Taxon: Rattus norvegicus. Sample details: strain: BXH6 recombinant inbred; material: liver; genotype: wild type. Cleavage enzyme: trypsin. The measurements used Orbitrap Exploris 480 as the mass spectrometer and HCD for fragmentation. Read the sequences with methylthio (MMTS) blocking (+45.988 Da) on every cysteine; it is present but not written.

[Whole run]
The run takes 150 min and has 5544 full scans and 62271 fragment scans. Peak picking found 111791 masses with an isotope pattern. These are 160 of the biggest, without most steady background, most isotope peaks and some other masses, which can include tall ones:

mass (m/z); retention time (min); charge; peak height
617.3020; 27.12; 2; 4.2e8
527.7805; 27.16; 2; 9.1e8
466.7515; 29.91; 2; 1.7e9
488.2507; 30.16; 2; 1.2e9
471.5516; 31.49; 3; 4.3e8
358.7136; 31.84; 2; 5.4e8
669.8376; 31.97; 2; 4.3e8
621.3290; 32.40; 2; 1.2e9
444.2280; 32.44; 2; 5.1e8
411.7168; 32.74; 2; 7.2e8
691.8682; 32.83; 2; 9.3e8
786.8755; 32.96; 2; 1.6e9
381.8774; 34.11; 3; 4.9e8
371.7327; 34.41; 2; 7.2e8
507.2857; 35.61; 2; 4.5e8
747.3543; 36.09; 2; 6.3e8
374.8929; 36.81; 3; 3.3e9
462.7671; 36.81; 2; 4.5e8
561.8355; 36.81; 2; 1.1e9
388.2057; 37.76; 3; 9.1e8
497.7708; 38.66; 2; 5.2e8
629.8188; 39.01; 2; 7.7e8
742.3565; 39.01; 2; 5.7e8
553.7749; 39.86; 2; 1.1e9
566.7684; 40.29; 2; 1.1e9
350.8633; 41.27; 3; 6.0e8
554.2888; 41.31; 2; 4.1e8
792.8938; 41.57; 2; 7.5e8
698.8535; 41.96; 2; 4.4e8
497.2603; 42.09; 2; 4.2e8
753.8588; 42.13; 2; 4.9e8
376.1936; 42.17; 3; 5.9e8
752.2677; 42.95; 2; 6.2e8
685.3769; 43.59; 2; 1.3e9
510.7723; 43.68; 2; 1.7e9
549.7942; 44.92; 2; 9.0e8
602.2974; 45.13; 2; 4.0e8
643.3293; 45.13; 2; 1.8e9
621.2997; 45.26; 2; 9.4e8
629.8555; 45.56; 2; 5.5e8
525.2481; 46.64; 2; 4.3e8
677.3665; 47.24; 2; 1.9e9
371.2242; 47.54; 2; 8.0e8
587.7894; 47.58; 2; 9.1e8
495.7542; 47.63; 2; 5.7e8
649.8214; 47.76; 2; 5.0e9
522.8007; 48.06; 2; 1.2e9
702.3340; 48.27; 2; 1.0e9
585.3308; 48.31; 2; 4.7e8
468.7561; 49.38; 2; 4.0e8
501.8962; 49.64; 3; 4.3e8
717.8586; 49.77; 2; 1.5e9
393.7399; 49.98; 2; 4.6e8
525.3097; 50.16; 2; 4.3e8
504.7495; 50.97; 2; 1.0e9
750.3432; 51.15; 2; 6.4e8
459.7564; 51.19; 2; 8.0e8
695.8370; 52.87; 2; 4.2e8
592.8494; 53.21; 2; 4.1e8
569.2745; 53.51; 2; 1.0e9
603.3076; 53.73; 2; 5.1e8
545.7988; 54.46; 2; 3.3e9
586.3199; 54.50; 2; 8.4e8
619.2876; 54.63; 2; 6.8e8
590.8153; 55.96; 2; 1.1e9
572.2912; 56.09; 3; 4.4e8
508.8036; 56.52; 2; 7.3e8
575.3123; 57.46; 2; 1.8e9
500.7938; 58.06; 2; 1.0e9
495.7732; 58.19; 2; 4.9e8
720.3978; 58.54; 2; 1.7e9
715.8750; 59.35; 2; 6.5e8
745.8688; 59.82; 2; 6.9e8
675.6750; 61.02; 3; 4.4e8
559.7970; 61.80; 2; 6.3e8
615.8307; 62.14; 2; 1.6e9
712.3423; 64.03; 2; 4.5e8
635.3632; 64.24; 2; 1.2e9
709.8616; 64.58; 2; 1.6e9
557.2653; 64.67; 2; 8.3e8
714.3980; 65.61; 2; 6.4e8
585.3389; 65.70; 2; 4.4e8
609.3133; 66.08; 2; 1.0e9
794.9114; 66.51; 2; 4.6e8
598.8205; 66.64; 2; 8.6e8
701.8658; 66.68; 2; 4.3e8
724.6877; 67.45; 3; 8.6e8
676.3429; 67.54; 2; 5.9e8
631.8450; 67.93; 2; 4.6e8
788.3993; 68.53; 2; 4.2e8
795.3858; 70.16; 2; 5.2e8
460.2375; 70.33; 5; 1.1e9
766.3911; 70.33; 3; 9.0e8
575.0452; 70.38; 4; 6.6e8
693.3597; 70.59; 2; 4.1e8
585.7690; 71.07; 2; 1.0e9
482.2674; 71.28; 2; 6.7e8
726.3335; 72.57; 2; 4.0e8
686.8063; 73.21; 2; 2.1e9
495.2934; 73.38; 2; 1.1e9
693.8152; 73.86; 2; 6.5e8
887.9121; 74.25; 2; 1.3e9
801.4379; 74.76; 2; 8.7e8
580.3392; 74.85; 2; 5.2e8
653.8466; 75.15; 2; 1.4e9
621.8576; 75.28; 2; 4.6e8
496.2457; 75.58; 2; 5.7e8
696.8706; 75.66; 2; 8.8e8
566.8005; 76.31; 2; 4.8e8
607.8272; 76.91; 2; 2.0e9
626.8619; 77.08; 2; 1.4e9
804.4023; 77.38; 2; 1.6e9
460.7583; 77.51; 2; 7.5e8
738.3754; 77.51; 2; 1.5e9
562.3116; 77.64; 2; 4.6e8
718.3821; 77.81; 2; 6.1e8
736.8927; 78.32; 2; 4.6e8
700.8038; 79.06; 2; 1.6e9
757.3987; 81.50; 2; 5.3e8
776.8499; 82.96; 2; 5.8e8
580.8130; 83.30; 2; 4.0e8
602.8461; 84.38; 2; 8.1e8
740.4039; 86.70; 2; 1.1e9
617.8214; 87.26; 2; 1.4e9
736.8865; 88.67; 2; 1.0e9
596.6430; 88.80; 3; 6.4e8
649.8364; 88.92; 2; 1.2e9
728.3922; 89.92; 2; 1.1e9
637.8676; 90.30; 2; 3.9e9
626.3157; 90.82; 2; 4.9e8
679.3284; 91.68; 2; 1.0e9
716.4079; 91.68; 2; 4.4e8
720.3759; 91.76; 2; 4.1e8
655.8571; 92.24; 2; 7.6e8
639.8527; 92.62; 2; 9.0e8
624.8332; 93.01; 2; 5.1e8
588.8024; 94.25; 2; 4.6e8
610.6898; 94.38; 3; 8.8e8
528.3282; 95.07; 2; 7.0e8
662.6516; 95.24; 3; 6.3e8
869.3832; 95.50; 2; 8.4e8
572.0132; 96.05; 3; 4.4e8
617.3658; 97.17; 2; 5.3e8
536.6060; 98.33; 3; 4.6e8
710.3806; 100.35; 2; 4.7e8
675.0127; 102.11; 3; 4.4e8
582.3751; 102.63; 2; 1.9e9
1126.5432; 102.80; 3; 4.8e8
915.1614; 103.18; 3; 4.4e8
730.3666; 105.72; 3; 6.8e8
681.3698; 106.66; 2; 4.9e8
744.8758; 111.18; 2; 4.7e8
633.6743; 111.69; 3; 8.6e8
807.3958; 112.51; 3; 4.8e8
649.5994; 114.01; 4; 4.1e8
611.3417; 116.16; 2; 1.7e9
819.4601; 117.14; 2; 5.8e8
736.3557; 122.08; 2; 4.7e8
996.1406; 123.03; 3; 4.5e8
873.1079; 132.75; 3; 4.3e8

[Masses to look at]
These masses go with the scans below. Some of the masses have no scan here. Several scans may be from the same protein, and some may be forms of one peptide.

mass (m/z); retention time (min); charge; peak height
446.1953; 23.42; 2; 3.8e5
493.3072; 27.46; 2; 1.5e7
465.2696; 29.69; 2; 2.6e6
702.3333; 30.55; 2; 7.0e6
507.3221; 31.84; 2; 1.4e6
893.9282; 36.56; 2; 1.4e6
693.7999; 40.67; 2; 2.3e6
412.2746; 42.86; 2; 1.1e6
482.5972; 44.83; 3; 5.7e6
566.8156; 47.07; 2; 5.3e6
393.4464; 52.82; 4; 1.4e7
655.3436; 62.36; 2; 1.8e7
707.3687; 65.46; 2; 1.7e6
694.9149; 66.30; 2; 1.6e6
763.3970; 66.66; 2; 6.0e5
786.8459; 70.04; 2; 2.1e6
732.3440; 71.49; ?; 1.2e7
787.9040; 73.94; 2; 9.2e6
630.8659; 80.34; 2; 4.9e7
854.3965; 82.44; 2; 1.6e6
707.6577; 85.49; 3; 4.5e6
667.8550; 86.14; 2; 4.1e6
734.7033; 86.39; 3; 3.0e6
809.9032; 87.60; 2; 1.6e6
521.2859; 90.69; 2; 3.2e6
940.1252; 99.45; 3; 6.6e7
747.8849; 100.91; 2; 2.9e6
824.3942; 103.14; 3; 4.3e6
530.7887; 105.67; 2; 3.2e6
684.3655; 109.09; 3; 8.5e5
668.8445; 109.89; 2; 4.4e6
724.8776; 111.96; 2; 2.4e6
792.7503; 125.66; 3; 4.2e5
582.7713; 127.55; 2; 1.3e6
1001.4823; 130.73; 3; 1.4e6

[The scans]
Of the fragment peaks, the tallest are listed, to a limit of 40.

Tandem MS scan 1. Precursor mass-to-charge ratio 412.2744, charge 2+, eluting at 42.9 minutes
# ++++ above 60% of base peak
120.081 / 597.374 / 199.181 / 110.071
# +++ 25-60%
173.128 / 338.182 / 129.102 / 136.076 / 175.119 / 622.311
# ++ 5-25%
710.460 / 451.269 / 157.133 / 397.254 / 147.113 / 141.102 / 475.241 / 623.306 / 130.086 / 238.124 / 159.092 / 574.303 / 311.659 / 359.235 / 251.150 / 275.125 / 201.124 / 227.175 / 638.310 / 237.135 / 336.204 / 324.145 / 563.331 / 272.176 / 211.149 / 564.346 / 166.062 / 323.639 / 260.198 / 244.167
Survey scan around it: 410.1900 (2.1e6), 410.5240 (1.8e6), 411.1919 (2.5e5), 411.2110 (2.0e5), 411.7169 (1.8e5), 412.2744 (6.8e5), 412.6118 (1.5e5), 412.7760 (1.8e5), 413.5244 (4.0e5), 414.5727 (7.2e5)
Peptide call: LISIHIK, probability 95%
Interpreted peaks: 110.071 immonium H; 129.102 y1-H2O; 130.086 y1-NH3; 147.113 y1; 199.181 a2; 227.175 b2; 260.198 y2; 338.182 int. SIH; 397.254 y3; 451.269 int. ISIH; 564.346 b5; 597.374 y5; 710.460 y6

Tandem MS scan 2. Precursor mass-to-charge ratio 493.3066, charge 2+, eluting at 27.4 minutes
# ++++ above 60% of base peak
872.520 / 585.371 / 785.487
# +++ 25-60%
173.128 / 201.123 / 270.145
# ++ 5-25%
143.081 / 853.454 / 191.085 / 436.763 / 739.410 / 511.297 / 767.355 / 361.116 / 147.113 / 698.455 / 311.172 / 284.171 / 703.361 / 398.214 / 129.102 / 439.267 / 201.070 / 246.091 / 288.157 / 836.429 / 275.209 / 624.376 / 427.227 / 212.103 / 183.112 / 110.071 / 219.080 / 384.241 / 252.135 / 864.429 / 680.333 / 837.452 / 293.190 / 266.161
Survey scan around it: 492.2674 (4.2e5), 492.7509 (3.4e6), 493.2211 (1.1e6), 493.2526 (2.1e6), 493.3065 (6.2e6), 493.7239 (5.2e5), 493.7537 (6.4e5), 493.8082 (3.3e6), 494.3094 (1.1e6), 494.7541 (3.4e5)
Peptide call: ISSLPNVKK, probability 99%
Interpreted peaks: 129.102 y1-H2O; 147.113 y1; 173.128 a2; 183.112 b2-H2O; 201.123 b2; 212.103 int. PN; 270.145 b3-H2O; 275.209 y2; 288.157 b3; 293.190 y5(2+); 311.172 int. PNV; 384.241 y7-H2O(2+); 436.763 y8(2+); 439.267 int. PNVK; 585.371 y5; 698.455 y6; 785.487 y7; 872.520 y8
Looks chimeric with: MNDILNHK, charge 2, m/z 492.75; its peaks: 246.091 b2; 284.171 y2; 361.116 b3; 398.214 y3; 511.297 y4; 739.410 y6; 853.454 y7

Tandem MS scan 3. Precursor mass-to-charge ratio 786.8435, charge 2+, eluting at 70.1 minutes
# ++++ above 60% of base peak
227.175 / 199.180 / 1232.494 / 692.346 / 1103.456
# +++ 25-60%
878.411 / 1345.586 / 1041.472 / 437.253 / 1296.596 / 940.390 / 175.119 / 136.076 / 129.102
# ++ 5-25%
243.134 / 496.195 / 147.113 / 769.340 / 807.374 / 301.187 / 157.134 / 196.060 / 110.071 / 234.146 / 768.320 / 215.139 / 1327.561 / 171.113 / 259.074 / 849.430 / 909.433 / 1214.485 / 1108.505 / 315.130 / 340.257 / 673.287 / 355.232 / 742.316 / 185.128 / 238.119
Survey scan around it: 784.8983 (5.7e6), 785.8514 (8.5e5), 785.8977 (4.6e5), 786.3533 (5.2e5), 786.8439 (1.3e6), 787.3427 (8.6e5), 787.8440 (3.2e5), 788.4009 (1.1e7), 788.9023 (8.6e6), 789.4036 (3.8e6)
Peptide call: EM(+15.99)GPTYADPVCLSK, probability 99%
Interpreted peaks: 129.102 y1-H2O; 136.076 immonium Y; 147.113 y1; 234.146 y2; 259.074 b2-H2O; 692.346 y6; 807.374 y7; 878.411 y8; 1041.472 y9; 1296.596 y12

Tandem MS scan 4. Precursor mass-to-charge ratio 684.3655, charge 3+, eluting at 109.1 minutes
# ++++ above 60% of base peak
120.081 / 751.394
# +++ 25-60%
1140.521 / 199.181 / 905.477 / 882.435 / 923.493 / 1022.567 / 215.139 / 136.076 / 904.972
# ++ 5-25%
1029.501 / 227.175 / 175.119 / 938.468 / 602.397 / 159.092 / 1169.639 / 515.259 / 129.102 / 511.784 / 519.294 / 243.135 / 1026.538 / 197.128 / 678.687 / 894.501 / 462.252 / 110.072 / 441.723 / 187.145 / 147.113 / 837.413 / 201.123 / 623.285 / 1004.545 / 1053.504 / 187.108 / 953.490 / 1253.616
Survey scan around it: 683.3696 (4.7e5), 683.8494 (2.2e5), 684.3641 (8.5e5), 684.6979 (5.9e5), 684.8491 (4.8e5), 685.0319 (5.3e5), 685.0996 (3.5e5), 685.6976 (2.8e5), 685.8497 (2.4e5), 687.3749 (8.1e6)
Peptide call: ELNARPLEVFMCSVLKR, probability 90%
Interpreted peaks: 120.081 immonium F; 175.119 y1; 187.108 int. SV; 215.139 a2; 243.135 b2; 441.723 y7(2+); 462.252 b8(2+); 511.784 b9(2+); 515.259 y8(2+); 602.397 y5; 678.687 prec-NH3(3+); 751.394 y6; 882.435 y7; 904.972 y15(2+); 905.477 b8-H2O; 923.493 b8; 1004.545 b9-H2O; 1022.567 b9; 1029.501 y8; 1169.639 b10

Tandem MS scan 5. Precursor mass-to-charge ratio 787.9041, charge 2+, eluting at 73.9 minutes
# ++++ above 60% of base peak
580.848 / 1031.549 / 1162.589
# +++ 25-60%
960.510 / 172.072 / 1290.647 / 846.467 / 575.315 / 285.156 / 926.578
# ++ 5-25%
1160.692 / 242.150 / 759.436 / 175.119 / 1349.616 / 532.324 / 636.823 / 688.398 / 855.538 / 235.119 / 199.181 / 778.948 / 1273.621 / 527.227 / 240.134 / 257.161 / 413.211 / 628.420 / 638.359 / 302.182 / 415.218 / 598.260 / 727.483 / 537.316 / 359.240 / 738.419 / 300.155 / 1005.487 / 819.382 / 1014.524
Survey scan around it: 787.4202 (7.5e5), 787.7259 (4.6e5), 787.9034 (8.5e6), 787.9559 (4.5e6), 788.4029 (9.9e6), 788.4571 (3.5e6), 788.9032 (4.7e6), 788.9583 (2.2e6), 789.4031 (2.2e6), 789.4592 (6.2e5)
Peptide call: GNIQMANSAISEALR, probability 99%
Interpreted peaks: 172.072 b2; 175.119 y1; 242.150 int. IQ; 257.161 a3; 285.156 b3; 359.240 y3; 413.211 b4; 527.227 b5-NH3; 575.315 y5; 598.260 b6-NH3; 636.823 y12-H2O(2+); 688.398 y6; 759.436 y7; 846.467 y8; 960.510 y9; 1014.524 y10-NH3; 1031.549 y10; 1162.589 y11; 1273.621 y12-NH3; 1290.647 y12
Looks chimeric with: VSLDPHAQVAVGILR, charge 2, m/z 787.96; its peaks: 415.218 b4; 727.483 y7; 855.538 y8; 926.578 y9; 1160.692 y11

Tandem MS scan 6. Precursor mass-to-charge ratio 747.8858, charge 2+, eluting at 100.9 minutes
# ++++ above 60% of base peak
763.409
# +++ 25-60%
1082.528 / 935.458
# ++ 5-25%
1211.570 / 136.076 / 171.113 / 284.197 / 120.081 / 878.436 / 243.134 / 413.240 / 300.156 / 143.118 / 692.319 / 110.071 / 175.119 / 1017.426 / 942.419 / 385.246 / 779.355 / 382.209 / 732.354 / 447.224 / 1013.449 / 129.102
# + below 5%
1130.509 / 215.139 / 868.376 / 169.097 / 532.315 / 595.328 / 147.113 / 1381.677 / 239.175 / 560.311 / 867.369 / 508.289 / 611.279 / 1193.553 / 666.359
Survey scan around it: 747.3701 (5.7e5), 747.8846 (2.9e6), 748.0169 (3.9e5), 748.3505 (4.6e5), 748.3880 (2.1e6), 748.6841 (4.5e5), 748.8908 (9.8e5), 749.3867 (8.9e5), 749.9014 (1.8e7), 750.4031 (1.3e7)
Peptide call: LGLEFGDPASSVFR, probability 99%
Interpreted peaks: 120.081 immonium F; 143.118 a2; 169.097 int. PA; 171.113 b2; 175.119 y1; 215.139 int. LE-CO; 243.134 int. LE; 284.197 b3; 300.156 int. GLE; 382.209 y7(2+); 385.246 a4; 413.240 b4; 447.224 int. GLEF; 508.289 y4; 532.315 a5; 560.311 b5; 666.359 y6; 732.354 b7; 763.409 y7; 878.436 y8; 935.458 y9; 1082.528 y10; 1193.553 y11-H2O; 1211.570 y11; 1381.677 y13

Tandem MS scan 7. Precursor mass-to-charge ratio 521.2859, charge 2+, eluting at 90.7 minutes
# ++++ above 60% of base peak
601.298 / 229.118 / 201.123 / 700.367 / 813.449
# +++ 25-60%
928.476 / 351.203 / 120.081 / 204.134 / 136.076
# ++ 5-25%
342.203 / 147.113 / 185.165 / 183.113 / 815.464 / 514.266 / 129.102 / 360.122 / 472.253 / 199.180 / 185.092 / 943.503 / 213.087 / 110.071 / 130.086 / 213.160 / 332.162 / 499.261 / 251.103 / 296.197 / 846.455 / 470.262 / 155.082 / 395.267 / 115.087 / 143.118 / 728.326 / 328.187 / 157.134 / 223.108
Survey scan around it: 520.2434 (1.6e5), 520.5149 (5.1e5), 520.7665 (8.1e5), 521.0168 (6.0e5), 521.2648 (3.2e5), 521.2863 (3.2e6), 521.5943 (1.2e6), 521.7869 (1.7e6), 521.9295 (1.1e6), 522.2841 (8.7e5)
Peptide call: LDLVSYFGK, probability 99%
Interpreted peaks: 120.081 immonium F; 129.102 y1-H2O; 130.086 y1-NH3; 136.076 immonium Y; 147.113 y1; 185.165 int. LV-CO; 201.123 a2; 204.134 y2; 213.160 int. LV; 223.108 int. SY-CO; 229.118 b2; 251.103 int. SY; 328.187 int. DLV; 342.203 b3; 351.203 y3; 514.266 y4; 601.298 y5; 700.367 y6; 813.449 y7; 928.476 y8

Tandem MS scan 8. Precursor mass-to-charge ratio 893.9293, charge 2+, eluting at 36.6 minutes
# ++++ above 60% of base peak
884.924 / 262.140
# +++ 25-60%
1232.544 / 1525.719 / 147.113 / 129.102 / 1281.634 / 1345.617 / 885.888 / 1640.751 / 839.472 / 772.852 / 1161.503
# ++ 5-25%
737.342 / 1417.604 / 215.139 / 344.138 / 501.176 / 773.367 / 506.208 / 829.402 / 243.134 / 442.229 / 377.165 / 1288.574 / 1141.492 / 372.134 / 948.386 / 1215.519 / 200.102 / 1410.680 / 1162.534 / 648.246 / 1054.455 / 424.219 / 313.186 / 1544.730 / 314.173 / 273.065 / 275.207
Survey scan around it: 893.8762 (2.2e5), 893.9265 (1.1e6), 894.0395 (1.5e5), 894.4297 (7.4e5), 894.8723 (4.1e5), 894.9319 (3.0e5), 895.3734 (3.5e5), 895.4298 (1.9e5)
Peptide call: ELAQIAGRPTEDEDDK, probability 99%
Interpreted peaks: 129.102 y1-H2O; 147.113 y1; 200.102 int. AQ; 215.139 a2; 243.134 b2; 262.140 y2; 313.186 int. LAQ; 314.173 b3; 377.165 y3; 424.219 b4-H2O; 442.229 b4; 506.208 y4; 737.342 y13(2+); 772.852 y14(2+); 829.402 y15(2+); 839.472 b8; 884.924 prec-H2O(2+); 948.386 y8; 1161.503 y10; 1215.519 y11-NH3; 1232.544 y11; 1281.634 b12; 1345.617 y12; 1410.680 b13; 1525.719 b14; 1544.730 y14; 1640.751 b15

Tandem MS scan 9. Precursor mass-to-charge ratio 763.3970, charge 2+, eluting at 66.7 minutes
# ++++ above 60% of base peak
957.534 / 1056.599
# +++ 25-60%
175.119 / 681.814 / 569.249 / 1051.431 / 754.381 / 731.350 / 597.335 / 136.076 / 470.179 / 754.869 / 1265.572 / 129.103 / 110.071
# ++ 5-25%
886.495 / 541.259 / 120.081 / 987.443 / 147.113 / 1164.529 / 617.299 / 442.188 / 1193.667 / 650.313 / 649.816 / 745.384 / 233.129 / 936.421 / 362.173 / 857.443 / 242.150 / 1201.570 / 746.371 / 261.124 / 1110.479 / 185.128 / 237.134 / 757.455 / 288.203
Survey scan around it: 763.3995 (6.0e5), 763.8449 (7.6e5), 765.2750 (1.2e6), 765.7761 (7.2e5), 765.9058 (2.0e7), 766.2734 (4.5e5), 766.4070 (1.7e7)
Peptide call: GSGMHVAEELVAVAR, probability 90%
Interpreted peaks: 110.071 immonium H; 175.119 y1; 237.134 int. HV; 242.150 int. AVA; 442.188 a5; 470.179 b5; 569.249 b6; 597.335 y11(2+); 754.381 prec-H2O(2+); 754.869 prec-NH3(2+); 757.455 y7; 886.495 y8; 957.534 y9; 1056.599 y10; 1193.667 y11

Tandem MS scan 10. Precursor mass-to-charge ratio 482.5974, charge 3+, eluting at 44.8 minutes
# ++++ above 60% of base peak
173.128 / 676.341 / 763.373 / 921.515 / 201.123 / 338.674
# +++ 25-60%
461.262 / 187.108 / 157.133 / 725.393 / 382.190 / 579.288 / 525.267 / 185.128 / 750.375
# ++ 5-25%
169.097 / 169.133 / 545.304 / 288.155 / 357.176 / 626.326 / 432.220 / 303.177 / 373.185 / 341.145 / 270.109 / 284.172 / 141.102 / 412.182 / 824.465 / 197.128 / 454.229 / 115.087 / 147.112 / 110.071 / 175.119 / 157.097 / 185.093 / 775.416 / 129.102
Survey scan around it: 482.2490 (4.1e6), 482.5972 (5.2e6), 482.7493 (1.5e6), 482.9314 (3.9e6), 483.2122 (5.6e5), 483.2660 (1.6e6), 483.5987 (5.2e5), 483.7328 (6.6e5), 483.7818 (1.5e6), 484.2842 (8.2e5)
Peptide call: LAGDPAPVVNDIHK, probability 99%
Interpreted peaks: 110.071 immonium H; 129.102 y1-H2O; 147.112 y1; 157.133 a2; 185.128 b2; 270.109 int. GDP; 284.172 y2; 341.145 int. AGDP; 357.176 b4; 454.229 b5; 461.262 y8(2+); 525.267 b6; 545.304 y10(2+); 626.326 y5; 725.393 y6; 824.465 y7; 921.515 y8

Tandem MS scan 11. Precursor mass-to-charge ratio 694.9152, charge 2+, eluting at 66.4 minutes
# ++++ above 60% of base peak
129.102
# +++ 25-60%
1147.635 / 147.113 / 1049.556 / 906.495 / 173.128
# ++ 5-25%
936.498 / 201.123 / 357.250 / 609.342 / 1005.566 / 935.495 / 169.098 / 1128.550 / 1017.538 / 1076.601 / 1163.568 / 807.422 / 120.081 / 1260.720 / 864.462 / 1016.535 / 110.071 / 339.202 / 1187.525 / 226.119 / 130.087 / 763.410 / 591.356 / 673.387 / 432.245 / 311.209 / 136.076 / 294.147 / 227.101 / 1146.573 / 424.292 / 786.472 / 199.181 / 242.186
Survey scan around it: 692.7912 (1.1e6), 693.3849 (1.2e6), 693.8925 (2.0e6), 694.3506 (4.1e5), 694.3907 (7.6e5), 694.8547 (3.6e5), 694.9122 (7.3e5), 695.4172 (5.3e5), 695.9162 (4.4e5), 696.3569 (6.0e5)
Peptide call: KIAAVVTDSFPLK, probability 99%
Interpreted peaks: 120.081 immonium F; 129.102 y1-H2O; 130.087 y1-NH3; 147.113 y1; 242.186 b2; 357.250 y3; 591.356 y5; 807.422 y7; 906.495 y8; 1005.566 y9; 1076.601 y10; 1147.635 y11; 1260.720 y12

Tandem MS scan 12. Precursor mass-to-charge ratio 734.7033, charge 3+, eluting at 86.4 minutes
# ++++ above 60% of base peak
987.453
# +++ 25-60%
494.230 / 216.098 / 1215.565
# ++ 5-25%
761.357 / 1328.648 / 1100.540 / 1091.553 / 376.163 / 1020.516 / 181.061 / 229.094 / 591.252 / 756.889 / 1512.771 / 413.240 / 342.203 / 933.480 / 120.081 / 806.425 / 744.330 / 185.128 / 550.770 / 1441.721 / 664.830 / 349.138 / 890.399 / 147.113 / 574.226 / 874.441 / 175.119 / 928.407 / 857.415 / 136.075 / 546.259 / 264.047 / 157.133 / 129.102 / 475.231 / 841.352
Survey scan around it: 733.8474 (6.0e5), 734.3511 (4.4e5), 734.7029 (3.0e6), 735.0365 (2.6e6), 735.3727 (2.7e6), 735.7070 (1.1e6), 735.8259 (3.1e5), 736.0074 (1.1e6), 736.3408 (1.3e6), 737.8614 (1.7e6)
Peptide call: SQNNFVAILDLPEGEHQYK, probability 99%
Interpreted peaks: 120.081 immonium F; 129.102 y1-H2O; 136.075 immonium Y; 147.113 y1; 157.133 int. AI-CO; 185.128 int. AI; 216.098 b2; 229.094 int. NN; 342.203 int. ILD; 376.163 int. NNF; 413.240 int. AILD; 475.231 int. NNFV; 494.230 y8(2+); 550.770 y9(2+); 574.226 b5-NH3; 591.252 b5; 664.830 y11(2+); 744.330 b7-NH3; 756.889 y13(2+); 761.357 b7; 806.425 y14(2+); 857.415 b8-NH3; 874.441 b8; 890.399 y7; 987.453 y8; 1100.540 y9; 1215.565 y10; 1328.648 y11; 1441.721 b13; 1512.771 y13

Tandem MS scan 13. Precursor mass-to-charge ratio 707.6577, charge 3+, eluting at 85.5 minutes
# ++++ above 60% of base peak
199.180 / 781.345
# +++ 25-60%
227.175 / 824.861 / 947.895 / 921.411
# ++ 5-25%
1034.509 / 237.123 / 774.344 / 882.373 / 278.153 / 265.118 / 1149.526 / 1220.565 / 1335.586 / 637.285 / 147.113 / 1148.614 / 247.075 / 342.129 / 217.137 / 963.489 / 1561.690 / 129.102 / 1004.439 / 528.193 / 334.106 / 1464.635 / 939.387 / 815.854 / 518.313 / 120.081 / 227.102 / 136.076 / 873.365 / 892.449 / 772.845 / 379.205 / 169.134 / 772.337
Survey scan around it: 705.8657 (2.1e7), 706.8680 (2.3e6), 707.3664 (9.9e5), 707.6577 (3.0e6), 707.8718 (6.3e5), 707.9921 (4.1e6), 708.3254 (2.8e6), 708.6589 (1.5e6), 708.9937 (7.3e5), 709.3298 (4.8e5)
Peptide call: ILMDSPEDADIFHTEEMK, probability 99%
Interpreted peaks: 120.081 immonium F; 129.102 y1-H2O; 147.113 y1; 199.180 a2; 227.102 int. PE; 227.175 b2; 247.075 int. MD; 278.153 y2; 334.106 int. MDS; 342.129 int. PED; 528.193 int. PEDAD; 637.285 y5; 772.337 y13-H2O(2+); 772.845 y13-H2O(2+) M+1; 774.344 y6; 781.345 y13(2+); 815.854 y14-H2O(2+); 824.861 y14(2+); 873.365 y15-H2O(2+); 882.373 y15(2+); 921.411 y7; 939.387 y16-NH3(2+); 947.895 y16(2+); 1004.439 y17(2+); 1149.526 y9; 1220.565 y10; 1335.586 y11; 1464.635 y12; 1561.690 y13

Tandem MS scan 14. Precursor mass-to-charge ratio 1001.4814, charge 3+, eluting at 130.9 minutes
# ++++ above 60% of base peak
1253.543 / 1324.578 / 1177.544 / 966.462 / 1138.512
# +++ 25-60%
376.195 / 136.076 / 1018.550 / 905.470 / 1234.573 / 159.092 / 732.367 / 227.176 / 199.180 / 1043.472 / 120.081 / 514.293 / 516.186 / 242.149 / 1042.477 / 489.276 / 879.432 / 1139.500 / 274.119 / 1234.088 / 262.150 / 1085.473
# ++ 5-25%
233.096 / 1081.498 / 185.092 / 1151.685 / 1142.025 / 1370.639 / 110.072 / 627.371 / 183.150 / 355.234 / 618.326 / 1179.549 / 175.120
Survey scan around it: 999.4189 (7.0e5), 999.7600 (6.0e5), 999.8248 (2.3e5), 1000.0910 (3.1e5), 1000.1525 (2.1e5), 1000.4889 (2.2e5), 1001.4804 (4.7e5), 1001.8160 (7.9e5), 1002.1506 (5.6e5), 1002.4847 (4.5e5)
Peptide call: LLASEIYDILQSSNMADGDSFNEINSR, probability 99%
Interpreted peaks: 120.081 immonium F; 136.076 immonium Y; 175.120 y1; 199.180 a2; 227.176 b2; 242.149 int. LQ; 262.150 y2; 355.234 int. ILQ; 376.195 y3; 489.276 y4; 514.293 b5; 618.326 y5; 627.371 b6; 732.367 y6; 879.432 y7; 905.470 b8; 966.462 y8; 1018.550 b9; 1081.498 y9; 1138.512 y10; 1253.543 y11; 1324.578 y12

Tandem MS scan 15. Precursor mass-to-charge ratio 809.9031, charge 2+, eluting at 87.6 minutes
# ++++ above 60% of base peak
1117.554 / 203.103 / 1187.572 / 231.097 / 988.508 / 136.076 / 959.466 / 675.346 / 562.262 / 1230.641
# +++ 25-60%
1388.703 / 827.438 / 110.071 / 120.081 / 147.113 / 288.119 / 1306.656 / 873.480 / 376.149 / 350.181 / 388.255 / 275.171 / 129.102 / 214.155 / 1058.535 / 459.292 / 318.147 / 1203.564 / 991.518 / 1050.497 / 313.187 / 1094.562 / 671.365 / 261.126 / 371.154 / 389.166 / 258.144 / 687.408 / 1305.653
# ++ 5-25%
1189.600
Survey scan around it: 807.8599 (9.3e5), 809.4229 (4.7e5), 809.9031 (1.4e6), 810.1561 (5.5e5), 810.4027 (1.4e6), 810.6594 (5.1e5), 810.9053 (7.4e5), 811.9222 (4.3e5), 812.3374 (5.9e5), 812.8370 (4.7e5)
Peptide call: TEGTLEDWDLAIQK, probability 99%
Interpreted peaks: 129.102 y1-H2O; 147.113 y1; 203.103 a2; 231.097 b2; 258.144 y2-NH3; 275.171 y2; 288.119 b3; 313.187 int. AIQ; 371.154 b4-H2O; 388.255 y3; 389.166 b4; 459.292 y4; 687.408 y6; 873.480 y7; 988.508 y8; 1117.554 y9; 1230.641 y10; 1388.703 y12

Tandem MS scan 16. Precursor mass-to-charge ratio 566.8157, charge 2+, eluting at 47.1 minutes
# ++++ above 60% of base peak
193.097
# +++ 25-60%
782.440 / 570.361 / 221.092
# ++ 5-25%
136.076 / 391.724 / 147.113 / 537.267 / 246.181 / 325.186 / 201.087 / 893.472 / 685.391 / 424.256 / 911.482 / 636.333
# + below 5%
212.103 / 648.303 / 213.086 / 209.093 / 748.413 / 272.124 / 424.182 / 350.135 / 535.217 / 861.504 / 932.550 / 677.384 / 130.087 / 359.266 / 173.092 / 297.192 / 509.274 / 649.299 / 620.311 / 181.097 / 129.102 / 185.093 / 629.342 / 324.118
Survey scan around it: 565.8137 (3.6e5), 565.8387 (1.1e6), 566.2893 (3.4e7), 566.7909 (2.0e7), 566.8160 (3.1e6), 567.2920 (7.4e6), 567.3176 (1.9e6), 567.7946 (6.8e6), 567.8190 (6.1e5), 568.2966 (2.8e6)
Peptide call: AEALASAIASTK, probability 90%
Interpreted peaks: 129.102 y1-H2O; 130.087 y1-NH3; 147.113 y1; 173.092 a2; 201.087 b2; 272.124 b3; 677.384 y7; 748.413 y8; 861.504 y9; 932.550 y10

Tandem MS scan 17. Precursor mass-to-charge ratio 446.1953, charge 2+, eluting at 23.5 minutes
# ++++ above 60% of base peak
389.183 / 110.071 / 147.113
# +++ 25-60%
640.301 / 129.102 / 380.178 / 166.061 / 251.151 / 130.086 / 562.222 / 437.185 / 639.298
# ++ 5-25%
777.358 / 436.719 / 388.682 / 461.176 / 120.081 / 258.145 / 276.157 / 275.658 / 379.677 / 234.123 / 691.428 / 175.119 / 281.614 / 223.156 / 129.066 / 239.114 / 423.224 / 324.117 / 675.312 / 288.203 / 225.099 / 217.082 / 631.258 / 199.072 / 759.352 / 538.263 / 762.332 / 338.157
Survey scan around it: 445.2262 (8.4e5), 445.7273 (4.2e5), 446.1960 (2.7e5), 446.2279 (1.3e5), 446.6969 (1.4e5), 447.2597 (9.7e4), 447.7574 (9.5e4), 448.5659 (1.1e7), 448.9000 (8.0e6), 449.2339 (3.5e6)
Peptide call: ESLTHCR, probability 99%
Interpreted peaks: 110.071 immonium H; 175.119 y1; 199.072 b2-H2O; 217.082 b2; 281.614 y4(2+); 324.117 y2; 338.157 y5(2+); 437.185 prec-H2O(2+); 461.176 y3; 562.222 y4; 675.312 y5; 762.332 y6

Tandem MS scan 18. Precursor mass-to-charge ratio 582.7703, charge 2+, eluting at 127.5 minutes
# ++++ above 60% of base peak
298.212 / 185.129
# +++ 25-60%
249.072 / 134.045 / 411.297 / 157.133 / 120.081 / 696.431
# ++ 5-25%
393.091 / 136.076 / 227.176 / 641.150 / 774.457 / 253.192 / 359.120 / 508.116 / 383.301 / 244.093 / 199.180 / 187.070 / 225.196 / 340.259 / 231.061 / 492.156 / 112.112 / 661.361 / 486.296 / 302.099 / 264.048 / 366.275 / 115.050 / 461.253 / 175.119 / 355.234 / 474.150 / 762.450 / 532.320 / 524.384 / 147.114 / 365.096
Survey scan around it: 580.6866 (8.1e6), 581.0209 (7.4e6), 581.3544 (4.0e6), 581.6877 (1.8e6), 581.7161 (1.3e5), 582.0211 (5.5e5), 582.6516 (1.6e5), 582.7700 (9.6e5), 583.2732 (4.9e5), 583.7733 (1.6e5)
Peptide call: ALLLLCGGEDD, probability 99%
Interpreted peaks: 115.050 int. GG; 134.045 y1; 157.133 a2; 185.129 b2; 187.070 int. GE; 199.180 int. LL-CO; 227.176 int. LL; 231.061 y2-H2O; 244.093 int. GGE; 249.072 y2; 264.048 int. CGG; 298.212 b3; 302.099 int. GED; 340.259 int. LLL; 359.120 int. GGED; 383.301 a4; 393.091 int. CGGE; 411.297 b4; 474.150 y5-H2O; 492.156 y5; 524.384 b5; 641.150 y6

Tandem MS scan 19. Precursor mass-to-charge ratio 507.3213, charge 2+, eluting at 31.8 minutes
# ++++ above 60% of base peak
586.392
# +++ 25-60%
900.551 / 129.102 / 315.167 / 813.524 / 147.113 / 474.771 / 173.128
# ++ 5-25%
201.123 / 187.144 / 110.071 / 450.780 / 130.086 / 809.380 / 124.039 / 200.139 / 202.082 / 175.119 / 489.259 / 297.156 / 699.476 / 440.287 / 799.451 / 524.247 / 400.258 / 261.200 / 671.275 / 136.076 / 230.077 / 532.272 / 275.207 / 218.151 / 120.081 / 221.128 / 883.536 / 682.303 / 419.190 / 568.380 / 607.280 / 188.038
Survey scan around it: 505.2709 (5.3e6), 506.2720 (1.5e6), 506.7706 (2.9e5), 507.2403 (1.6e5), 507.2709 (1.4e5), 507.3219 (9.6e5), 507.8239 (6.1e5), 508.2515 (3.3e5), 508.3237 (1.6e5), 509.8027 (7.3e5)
Peptide call: ISNIPTIKK, probability 99%
Interpreted peaks: 129.102 y1-H2O; 130.086 y1-NH3; 147.113 y1; 173.128 a2; 201.123 b2; 202.082 int. SN; 275.207 y2; 297.156 b3-H2O; 315.167 b3; 440.287 int. PTIK; 450.780 y8(2+); 568.380 y5-H2O; 586.392 y5; 699.476 y6; 813.524 y7; 900.551 y8

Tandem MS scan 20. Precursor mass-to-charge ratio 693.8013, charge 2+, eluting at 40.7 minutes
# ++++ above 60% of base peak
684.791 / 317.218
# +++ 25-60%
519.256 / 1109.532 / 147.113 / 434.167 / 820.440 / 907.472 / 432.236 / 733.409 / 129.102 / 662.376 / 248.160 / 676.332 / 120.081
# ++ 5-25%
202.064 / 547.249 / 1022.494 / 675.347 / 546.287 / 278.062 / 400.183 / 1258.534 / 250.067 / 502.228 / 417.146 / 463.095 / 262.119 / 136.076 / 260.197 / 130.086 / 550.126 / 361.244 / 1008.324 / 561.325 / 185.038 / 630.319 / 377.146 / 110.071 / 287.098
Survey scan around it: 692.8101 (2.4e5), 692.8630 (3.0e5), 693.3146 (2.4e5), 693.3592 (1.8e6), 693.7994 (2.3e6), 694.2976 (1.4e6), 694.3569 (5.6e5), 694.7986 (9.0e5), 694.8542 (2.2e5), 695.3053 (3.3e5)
Peptide call: QCSDSSATEALTK, probability 99%
Interpreted peaks: 129.102 y1-H2O; 130.086 y1-NH3; 147.113 y1; 248.160 y2; 250.067 a2; 278.062 b2; 361.244 y3; 463.095 b4-NH3; 550.126 b5-NH3; 561.325 y5; 662.376 y6; 684.791 prec-H2O(2+); 733.409 y7; 820.440 y8; 907.472 y9; 1022.494 y10; 1109.532 y11; 1258.534 y12

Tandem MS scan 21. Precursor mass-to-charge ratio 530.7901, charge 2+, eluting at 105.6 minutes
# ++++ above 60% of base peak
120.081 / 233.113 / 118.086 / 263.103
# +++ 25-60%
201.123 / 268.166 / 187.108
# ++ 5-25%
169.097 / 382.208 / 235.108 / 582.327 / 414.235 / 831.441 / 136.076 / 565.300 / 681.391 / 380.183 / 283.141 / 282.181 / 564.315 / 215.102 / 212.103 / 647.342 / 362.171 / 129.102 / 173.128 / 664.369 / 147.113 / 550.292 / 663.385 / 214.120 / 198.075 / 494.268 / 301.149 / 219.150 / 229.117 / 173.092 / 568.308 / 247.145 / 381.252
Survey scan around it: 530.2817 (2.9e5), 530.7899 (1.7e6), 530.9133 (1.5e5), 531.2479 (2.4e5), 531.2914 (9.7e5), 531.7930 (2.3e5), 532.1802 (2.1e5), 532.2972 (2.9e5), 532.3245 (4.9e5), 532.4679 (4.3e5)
Peptide call: LSVNPAVFDV, probability 99%
Interpreted peaks: 118.086 y1; 120.081 immonium F; 169.097 int. PA; 173.128 a2; 187.108 int. SV; 201.123 b2; 212.103 int. NP; 214.120 int. VN; 215.102 y2-H2O; 219.150 int. VF-CO; 233.113 y2; 235.108 int. FD-CO; 247.145 int. VF; 263.103 int. FD; 268.166 int. PAV; 282.181 b3-H2O; 283.141 int. NPA; 301.149 int. SVN; 362.171 y3-H2O; 380.183 y3; 382.208 int. VNPA; 414.235 b4; 550.292 y5; 564.315 b6-H2O; 565.300 b6-NH3; 582.327 b6; 647.342 y6; 663.385 b7-H2O; 664.369 b7-NH3; 681.391 b7

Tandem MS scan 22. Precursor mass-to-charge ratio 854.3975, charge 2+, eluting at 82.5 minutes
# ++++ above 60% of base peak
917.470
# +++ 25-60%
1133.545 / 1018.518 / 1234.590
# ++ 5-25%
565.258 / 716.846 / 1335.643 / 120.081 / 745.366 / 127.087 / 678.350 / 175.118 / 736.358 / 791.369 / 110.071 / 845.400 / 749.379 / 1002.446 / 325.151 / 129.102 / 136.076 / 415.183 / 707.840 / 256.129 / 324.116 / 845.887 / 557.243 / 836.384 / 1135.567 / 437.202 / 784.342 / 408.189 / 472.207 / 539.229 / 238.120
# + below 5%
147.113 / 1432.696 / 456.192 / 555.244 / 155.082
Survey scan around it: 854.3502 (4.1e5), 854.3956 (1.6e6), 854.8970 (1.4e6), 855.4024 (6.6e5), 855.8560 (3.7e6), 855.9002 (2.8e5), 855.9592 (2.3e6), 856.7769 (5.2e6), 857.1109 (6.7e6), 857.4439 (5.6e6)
Peptide call: MSGPTTDTPAAIQICR, probability 99%
Interpreted peaks: 127.087 int. GP-CO; 155.082 int. GP; 175.118 y1; 238.120 int. GPT-H2O; 256.129 int. GPT; 324.116 y2; 415.183 int. PTTD; 437.202 y3; 456.192 b5-H2O; 557.243 b6-H2O; 565.258 y4; 678.350 y5; 707.840 y13-H2O(2+); 716.846 y13(2+); 736.358 y14-H2O(2+); 745.366 y14(2+); 749.379 y6; 845.400 prec-H2O(2+); 845.887 prec-NH3(2+); 917.470 y8; 1018.518 y9; 1133.545 y10; 1234.590 y11; 1335.643 y12; 1432.696 y13

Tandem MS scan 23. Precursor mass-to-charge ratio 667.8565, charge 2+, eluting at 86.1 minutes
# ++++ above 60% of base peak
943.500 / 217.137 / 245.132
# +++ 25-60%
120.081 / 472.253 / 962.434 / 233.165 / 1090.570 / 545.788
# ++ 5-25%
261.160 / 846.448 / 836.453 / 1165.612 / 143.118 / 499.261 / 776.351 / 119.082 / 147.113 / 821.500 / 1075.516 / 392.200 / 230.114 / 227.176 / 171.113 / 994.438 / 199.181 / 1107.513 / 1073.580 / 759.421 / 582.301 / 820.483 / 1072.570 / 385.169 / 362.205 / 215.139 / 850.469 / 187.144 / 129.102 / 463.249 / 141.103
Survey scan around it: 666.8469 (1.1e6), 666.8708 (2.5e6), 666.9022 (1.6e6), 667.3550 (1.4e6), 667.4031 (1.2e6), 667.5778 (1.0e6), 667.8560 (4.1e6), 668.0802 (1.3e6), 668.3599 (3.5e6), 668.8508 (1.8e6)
Peptide call: MLFPEKLDVDK, probability 99%
Interpreted peaks: 120.081 immonium F; 129.102 y1-H2O; 147.113 y1; 217.137 a2; 233.165 int. LF-CO; 245.132 b2; 261.160 int. LF; 392.200 b3; 463.249 y8-H2O(2+); 472.253 y8(2+); 545.788 y9(2+); 846.448 y7; 943.500 y8; 1072.570 y9-H2O; 1073.580 b9; 1090.570 y9

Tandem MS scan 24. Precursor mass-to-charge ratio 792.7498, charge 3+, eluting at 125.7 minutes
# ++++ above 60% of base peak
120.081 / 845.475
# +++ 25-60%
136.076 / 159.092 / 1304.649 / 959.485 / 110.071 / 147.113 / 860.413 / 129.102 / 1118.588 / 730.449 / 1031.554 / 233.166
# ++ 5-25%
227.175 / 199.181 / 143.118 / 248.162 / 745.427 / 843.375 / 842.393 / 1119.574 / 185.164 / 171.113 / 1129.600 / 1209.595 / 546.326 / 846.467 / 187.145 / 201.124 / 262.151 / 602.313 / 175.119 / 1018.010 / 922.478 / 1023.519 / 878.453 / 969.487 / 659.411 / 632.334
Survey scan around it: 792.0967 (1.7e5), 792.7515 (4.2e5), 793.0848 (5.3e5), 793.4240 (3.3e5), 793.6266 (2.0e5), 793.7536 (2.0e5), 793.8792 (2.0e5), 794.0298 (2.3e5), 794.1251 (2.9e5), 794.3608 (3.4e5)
Peptide call: LFNDSSPVVLGESWDALNAITK, probability 90%
Interpreted peaks: 120.081 immonium F; 129.102 y1-H2O; 143.118 int. LG-CO; 147.113 y1; 159.092 immonium W; 171.113 int. LG; 233.166 a2; 248.162 y2; 546.326 y5; 659.411 y6; 730.449 y7; 845.475 y8; 860.413 b8; 959.485 b9; 1031.554 y9; 1118.588 y10; 1129.600 b11; 1304.649 y12

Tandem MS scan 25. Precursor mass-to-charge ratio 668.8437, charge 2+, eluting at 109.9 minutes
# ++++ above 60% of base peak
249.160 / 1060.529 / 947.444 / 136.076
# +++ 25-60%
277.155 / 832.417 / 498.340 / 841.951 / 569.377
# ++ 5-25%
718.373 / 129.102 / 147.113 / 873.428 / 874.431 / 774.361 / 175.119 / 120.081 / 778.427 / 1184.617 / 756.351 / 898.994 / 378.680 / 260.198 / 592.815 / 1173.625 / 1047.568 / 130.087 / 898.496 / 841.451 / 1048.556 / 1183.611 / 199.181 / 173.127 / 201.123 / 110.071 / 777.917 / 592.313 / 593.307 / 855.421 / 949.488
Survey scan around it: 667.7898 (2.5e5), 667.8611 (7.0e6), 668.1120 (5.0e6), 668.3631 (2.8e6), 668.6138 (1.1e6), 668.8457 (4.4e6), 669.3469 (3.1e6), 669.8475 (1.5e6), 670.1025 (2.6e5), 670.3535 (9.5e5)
Peptide call: YLLDNCAPLLR, probability 99%
Interpreted peaks: 136.076 immonium Y; 175.119 y1; 249.160 a2; 277.155 b2; 498.340 y4; 569.377 y5; 718.373 y6; 832.417 y7; 947.444 y8; 1060.529 y9

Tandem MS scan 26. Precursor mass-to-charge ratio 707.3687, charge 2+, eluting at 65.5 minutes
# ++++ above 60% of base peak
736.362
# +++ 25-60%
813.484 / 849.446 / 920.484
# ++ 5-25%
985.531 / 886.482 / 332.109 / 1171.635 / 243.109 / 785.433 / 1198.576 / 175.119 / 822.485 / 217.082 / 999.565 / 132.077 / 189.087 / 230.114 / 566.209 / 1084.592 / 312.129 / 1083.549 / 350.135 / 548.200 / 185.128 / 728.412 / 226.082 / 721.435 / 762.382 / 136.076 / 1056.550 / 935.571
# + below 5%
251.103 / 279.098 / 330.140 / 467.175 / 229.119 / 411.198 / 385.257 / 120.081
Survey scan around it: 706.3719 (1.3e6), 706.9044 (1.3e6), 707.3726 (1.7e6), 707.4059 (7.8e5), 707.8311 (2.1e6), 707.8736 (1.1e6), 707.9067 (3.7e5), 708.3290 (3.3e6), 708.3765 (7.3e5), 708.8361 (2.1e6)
Peptide call: NQSVGDPTVDLIR, probability 90%
Interpreted peaks: 175.119 y1; 226.082 b2-NH3; 243.109 b2; 312.129 b3-H2O; 330.140 b3; 411.198 b4-H2O; 813.484 y7; 985.531 y9; 1084.592 y10; 1171.635 y11
Looks chimeric with: SEDYALPSYVDR, charge 2, m/z 707.83; its peaks: 217.082 b2; 332.109 b3; 566.209 b5; 736.362 y6; 849.446 y7; 920.484 y8; 1083.549 y9; 1198.576 y10

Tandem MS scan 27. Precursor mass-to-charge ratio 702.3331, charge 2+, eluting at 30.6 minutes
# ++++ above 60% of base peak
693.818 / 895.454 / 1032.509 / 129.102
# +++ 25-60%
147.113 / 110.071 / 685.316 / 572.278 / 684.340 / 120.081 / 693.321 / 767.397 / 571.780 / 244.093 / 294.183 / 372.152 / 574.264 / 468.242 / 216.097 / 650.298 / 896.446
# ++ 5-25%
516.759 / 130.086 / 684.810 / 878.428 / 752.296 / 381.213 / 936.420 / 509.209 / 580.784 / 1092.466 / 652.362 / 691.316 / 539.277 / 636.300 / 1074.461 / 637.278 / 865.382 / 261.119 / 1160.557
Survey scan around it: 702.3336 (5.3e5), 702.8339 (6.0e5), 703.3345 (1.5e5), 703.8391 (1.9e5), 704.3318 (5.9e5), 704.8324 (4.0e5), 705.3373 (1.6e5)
Peptide call: NEQHQDLASSFK, probability 99%
Interpreted peaks: 110.071 immonium H; 120.081 immonium F; 129.102 y1-H2O; 130.086 y1-NH3; 147.113 y1; 216.097 a2; 244.093 b2; 294.183 y2; 372.152 b3; 381.213 y3; 468.242 y4; 509.209 b4; 516.759 y9(2+); 539.277 y5; 571.780 y10-H2O(2+); 572.278 y10-NH3(2+); 580.784 y10(2+); 636.300 y11-H2O(2+); 637.278 b5; 652.362 y6; 693.321 prec-H2O(2+); 693.818 prec-NH3(2+); 752.296 b6; 767.397 y7; 865.382 b7; 878.428 y8-NH3; 895.454 y8; 936.420 b8; 1032.509 y9; 1092.466 b10-H2O; 1160.557 y10

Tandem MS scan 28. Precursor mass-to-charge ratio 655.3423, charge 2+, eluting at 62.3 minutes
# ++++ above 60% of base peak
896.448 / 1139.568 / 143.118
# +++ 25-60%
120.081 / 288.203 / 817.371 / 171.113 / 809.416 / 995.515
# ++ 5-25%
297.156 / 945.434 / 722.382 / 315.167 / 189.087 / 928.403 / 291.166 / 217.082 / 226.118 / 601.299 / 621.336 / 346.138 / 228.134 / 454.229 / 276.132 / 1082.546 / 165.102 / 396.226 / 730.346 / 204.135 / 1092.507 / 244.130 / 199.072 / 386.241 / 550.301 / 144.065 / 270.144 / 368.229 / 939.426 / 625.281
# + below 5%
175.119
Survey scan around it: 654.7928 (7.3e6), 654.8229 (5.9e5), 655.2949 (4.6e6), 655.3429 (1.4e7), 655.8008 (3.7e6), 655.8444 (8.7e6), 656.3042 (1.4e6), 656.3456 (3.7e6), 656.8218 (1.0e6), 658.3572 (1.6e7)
Peptide call: AVGSVSSTAFDIR, probability 99%
Interpreted peaks: 120.081 immonium F; 143.118 a2; 171.113 b2; 175.119 y1; 189.087 int. ST; 226.118 int. VGS-H2O; 228.134 b3; 244.130 int. VGS; 288.203 y2; 297.156 b4-H2O; 315.167 b4; 396.226 b5-H2O; 550.301 y4; 621.336 y5; 722.382 y6; 809.416 y7; 896.448 y8; 995.515 y9; 1082.546 y10; 1139.568 y11

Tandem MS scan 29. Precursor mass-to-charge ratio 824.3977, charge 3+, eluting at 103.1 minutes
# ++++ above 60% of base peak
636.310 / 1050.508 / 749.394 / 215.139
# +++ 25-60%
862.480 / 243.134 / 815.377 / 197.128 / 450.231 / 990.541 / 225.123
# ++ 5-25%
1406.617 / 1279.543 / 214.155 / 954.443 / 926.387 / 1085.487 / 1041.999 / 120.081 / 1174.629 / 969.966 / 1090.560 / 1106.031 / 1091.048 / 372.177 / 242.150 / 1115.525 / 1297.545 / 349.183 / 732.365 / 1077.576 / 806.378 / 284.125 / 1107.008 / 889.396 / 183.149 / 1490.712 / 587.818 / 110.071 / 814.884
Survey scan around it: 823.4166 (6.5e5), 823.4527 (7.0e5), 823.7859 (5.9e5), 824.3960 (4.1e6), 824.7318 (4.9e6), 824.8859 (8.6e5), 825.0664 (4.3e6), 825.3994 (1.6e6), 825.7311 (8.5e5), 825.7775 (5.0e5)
Peptide call: ELEPLLCHSDNPSQLIWTSSR, probability 99%
Interpreted peaks: 110.071 immonium H; 214.155 int. QL-CO; 215.139 a2; 225.123 b2-H2O; 242.150 int. QL; 243.134 b2; 349.183 y3; 372.177 b3; 450.231 y4; 587.818 y10(2+); 636.310 y5; 732.365 y6-NH3; 749.394 y6; 862.480 y7; 990.541 y8; 1041.999 y18-NH3(2+); 1050.508 y18(2+); 1077.576 y9; 1106.031 y19-H2O(2+); 1174.629 y10; 1279.543 b11-H2O; 1297.545 b11; 1490.712 y13

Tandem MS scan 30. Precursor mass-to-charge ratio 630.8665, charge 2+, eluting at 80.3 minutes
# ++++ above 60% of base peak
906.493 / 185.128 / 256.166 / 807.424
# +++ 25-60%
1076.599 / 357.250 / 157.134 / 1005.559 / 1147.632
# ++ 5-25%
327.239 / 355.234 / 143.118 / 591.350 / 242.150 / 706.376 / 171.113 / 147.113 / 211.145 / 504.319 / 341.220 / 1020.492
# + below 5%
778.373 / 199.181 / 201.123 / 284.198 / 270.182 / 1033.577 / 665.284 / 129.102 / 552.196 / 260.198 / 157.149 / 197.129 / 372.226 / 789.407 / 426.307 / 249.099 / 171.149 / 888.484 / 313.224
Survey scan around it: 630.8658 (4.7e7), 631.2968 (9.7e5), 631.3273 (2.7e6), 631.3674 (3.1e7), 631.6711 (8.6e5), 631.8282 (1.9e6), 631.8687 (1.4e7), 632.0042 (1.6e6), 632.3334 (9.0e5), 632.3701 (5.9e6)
Relative to scan 11, the neutral mass is about 128.10 Da lighter. Shared peaks include scan 11's y1, y3, y5, y7, y8, y9, y10 and y11.
Peptide call: IAAVVTDSFPLK, probability 99%
Interpreted peaks: 129.102 y1-H2O; 143.118 int. AV-CO; 147.113 y1; 157.134 a2; 171.113 int. AV; 185.128 b2; 201.123 int. VT; 211.145 int. PL; 242.150 int. AAV; 256.166 b3; 260.198 y2; 270.182 int. AVV; 327.239 a4; 341.220 int. AAVV; 355.234 b4; 357.250 y3; 504.319 y4; 591.350 y5; 706.376 y6; 789.407 y7-H2O; 807.424 y7; 888.484 y8-H2O; 906.493 y8; 1005.559 y9; 1076.599 y10; 1147.632 y11

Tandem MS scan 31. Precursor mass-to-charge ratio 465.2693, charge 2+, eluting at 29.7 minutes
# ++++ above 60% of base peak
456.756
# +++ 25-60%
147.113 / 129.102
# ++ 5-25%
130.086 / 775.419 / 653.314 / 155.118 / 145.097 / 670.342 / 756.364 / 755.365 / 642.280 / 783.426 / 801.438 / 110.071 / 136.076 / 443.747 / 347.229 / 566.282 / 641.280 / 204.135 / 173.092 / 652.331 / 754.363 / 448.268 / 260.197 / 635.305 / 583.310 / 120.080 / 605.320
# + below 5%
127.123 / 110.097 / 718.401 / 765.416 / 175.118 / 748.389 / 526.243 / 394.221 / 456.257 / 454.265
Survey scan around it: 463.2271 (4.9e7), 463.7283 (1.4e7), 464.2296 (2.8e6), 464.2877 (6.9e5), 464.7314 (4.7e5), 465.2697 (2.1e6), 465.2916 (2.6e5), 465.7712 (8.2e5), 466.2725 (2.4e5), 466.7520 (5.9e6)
Peptide call: KVTPEDLK, probability 60%
Interpreted peaks: 129.102 y1-H2O; 130.086 y1-NH3; 147.113 y1; 260.197 y2; 456.756 prec-NH3(2+); 583.310 y5-H2O; 652.331 b6-H2O; 653.314 b6-NH3; 670.342 b6; 765.416 b7-H2O; 783.426 b7; 801.438 y7

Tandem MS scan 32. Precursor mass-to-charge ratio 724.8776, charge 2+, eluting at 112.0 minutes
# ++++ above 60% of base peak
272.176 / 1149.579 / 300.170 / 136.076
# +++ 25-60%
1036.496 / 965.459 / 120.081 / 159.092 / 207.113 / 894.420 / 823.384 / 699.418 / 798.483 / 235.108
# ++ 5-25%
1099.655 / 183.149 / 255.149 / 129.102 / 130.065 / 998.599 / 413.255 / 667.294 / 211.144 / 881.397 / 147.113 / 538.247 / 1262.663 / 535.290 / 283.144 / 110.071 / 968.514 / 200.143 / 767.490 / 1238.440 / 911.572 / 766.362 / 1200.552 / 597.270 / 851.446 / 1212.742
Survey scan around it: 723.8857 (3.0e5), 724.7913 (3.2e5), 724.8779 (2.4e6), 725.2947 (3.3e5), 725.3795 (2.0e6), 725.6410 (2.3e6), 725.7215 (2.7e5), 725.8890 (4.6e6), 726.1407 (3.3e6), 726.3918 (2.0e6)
Peptide call: WLLAAAGVEFDEK, probability 99%
Interpreted peaks: 120.081 immonium F; 129.102 y1-H2O; 147.113 y1; 159.092 immonium W; 272.176 a2; 300.170 b2; 413.255 b3; 538.247 y4; 667.294 y5; 766.362 y6; 823.384 y7; 894.420 y8; 965.459 y9; 1036.496 y10; 1149.579 y11; 1262.663 y12

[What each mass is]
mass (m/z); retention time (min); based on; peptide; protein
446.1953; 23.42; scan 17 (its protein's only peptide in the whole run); ESLTHCR; Colec10 (rests on one peptide)
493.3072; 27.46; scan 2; ISSLPNVKK; Gsta1 (or a close relative)
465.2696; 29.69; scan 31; KVTPEDLK (uncertain); -
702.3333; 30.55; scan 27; NEQHQDLASSFK; Interferon-gamma-inducible GTPase Ifgga1 protein (Q4V797)
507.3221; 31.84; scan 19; ISNIPTIKK; Gsta4
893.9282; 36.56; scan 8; ELAQIAGRPTEDEDDK; Ppm1g
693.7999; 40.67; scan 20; QCSDSSATEALTK; Gcn1
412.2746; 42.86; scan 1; LISIHIK; Gcn1
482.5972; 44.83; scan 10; LAGDPAPVVNDIHK; Dag1
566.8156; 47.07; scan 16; AEALASAIASTK; Armc1
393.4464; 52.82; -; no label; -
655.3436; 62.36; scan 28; AVGSVSSTAFDIR; Cluh
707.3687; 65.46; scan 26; NQSVGDPTVDLIR; Scarb2
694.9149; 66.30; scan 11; KIAAVVTDSFPLK; Ttpa
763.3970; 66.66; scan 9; GSGMHVAEELVAVAR; Ppm1f
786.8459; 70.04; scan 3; EM(+15.99)GPTYADPVCLSK; Cp
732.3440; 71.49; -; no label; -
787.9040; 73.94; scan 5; GNIQMANSAISEALR; Interferon-gamma-inducible GTPase Ifgga1 protein (Q4V797)
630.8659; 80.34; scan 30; IAAVVTDSFPLK; Ttpa
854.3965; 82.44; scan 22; MSGPTTDTPAAIQICR; Acot7 (or a close relative)
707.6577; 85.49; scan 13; ILMDSPEDADIFHTEEMK; Prkab1
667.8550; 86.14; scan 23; MLFPEKLDVDK; a variant or close relative of Myo1e
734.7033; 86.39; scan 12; SQNNFVAILDLPEGEHQYK; Prkab1
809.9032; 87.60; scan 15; TEGTLEDWDLAIQK; Sart3
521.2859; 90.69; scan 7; LDLVSYFGK; Cnp
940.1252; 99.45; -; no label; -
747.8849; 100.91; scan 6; LGLEFGDPASSVFR; Pde12
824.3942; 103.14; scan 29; ELEPLLCHSDNPSQLIWTSSR; Hsd17b7
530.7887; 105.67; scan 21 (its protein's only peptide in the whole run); LSVNPAVFDV; Vwa5a (rests on one peptide)
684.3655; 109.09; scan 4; ELNARPLEVFMCSVLKR; Sar1b
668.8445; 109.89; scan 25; YLLDNCAPLLR; Gcn1
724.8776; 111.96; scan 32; WLLAAAGVEFDEK; Gsta1
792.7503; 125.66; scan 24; LFNDSSPVVLGESWDALNAITK; Gcn1
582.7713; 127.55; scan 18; ALLLLCGGEDD; Anxa5
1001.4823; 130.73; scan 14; LLASEIYDILQSSNMADGDSFNEINSR; Armc1

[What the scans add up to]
- Scans 1, 20, 24 and 25: 4 peptides of Stalled ribosome sensor GCN1 (Gcn1, F1LRI5). These scans cover residues 241-251, 328-340, 2200-2221 and 2374-2380 of its 2671 residues.
- Scans 2 and 32: 2 peptides of Glutathione S-transferase alpha-1 (Gsta1, P00502). These scans cover residues 21-33 and 188-196 of its 222 residues. 1 of the peptides could also come from a close relative.
- Scans 5 and 27: 2 peptides of Interferon-gamma-inducible GTPase Ifgga1 protein (RGD1309362, Q4V797). These scans cover residues 9-20 and 48-62 of its 417 residues.
- Scans 11 and 30: 2 peptides of Alpha-tocopherol transfer protein (Ttpa, P41034). These scans cover residues 178-190 of its 278 residues.
- Scans 12 and 13: 2 peptides of 5'-AMP-activated protein kinase subunit beta-1 (Prkab1, P80386). These scans cover residues 36-53 and 108-126 of its 270 residues.
- Scans 14 and 16: 2 peptides of Armadillo repeat-containing protein 1 (Armc1, A0A9K3Y717). These scans cover residues 101-127 and 193-204 of its 282 residues.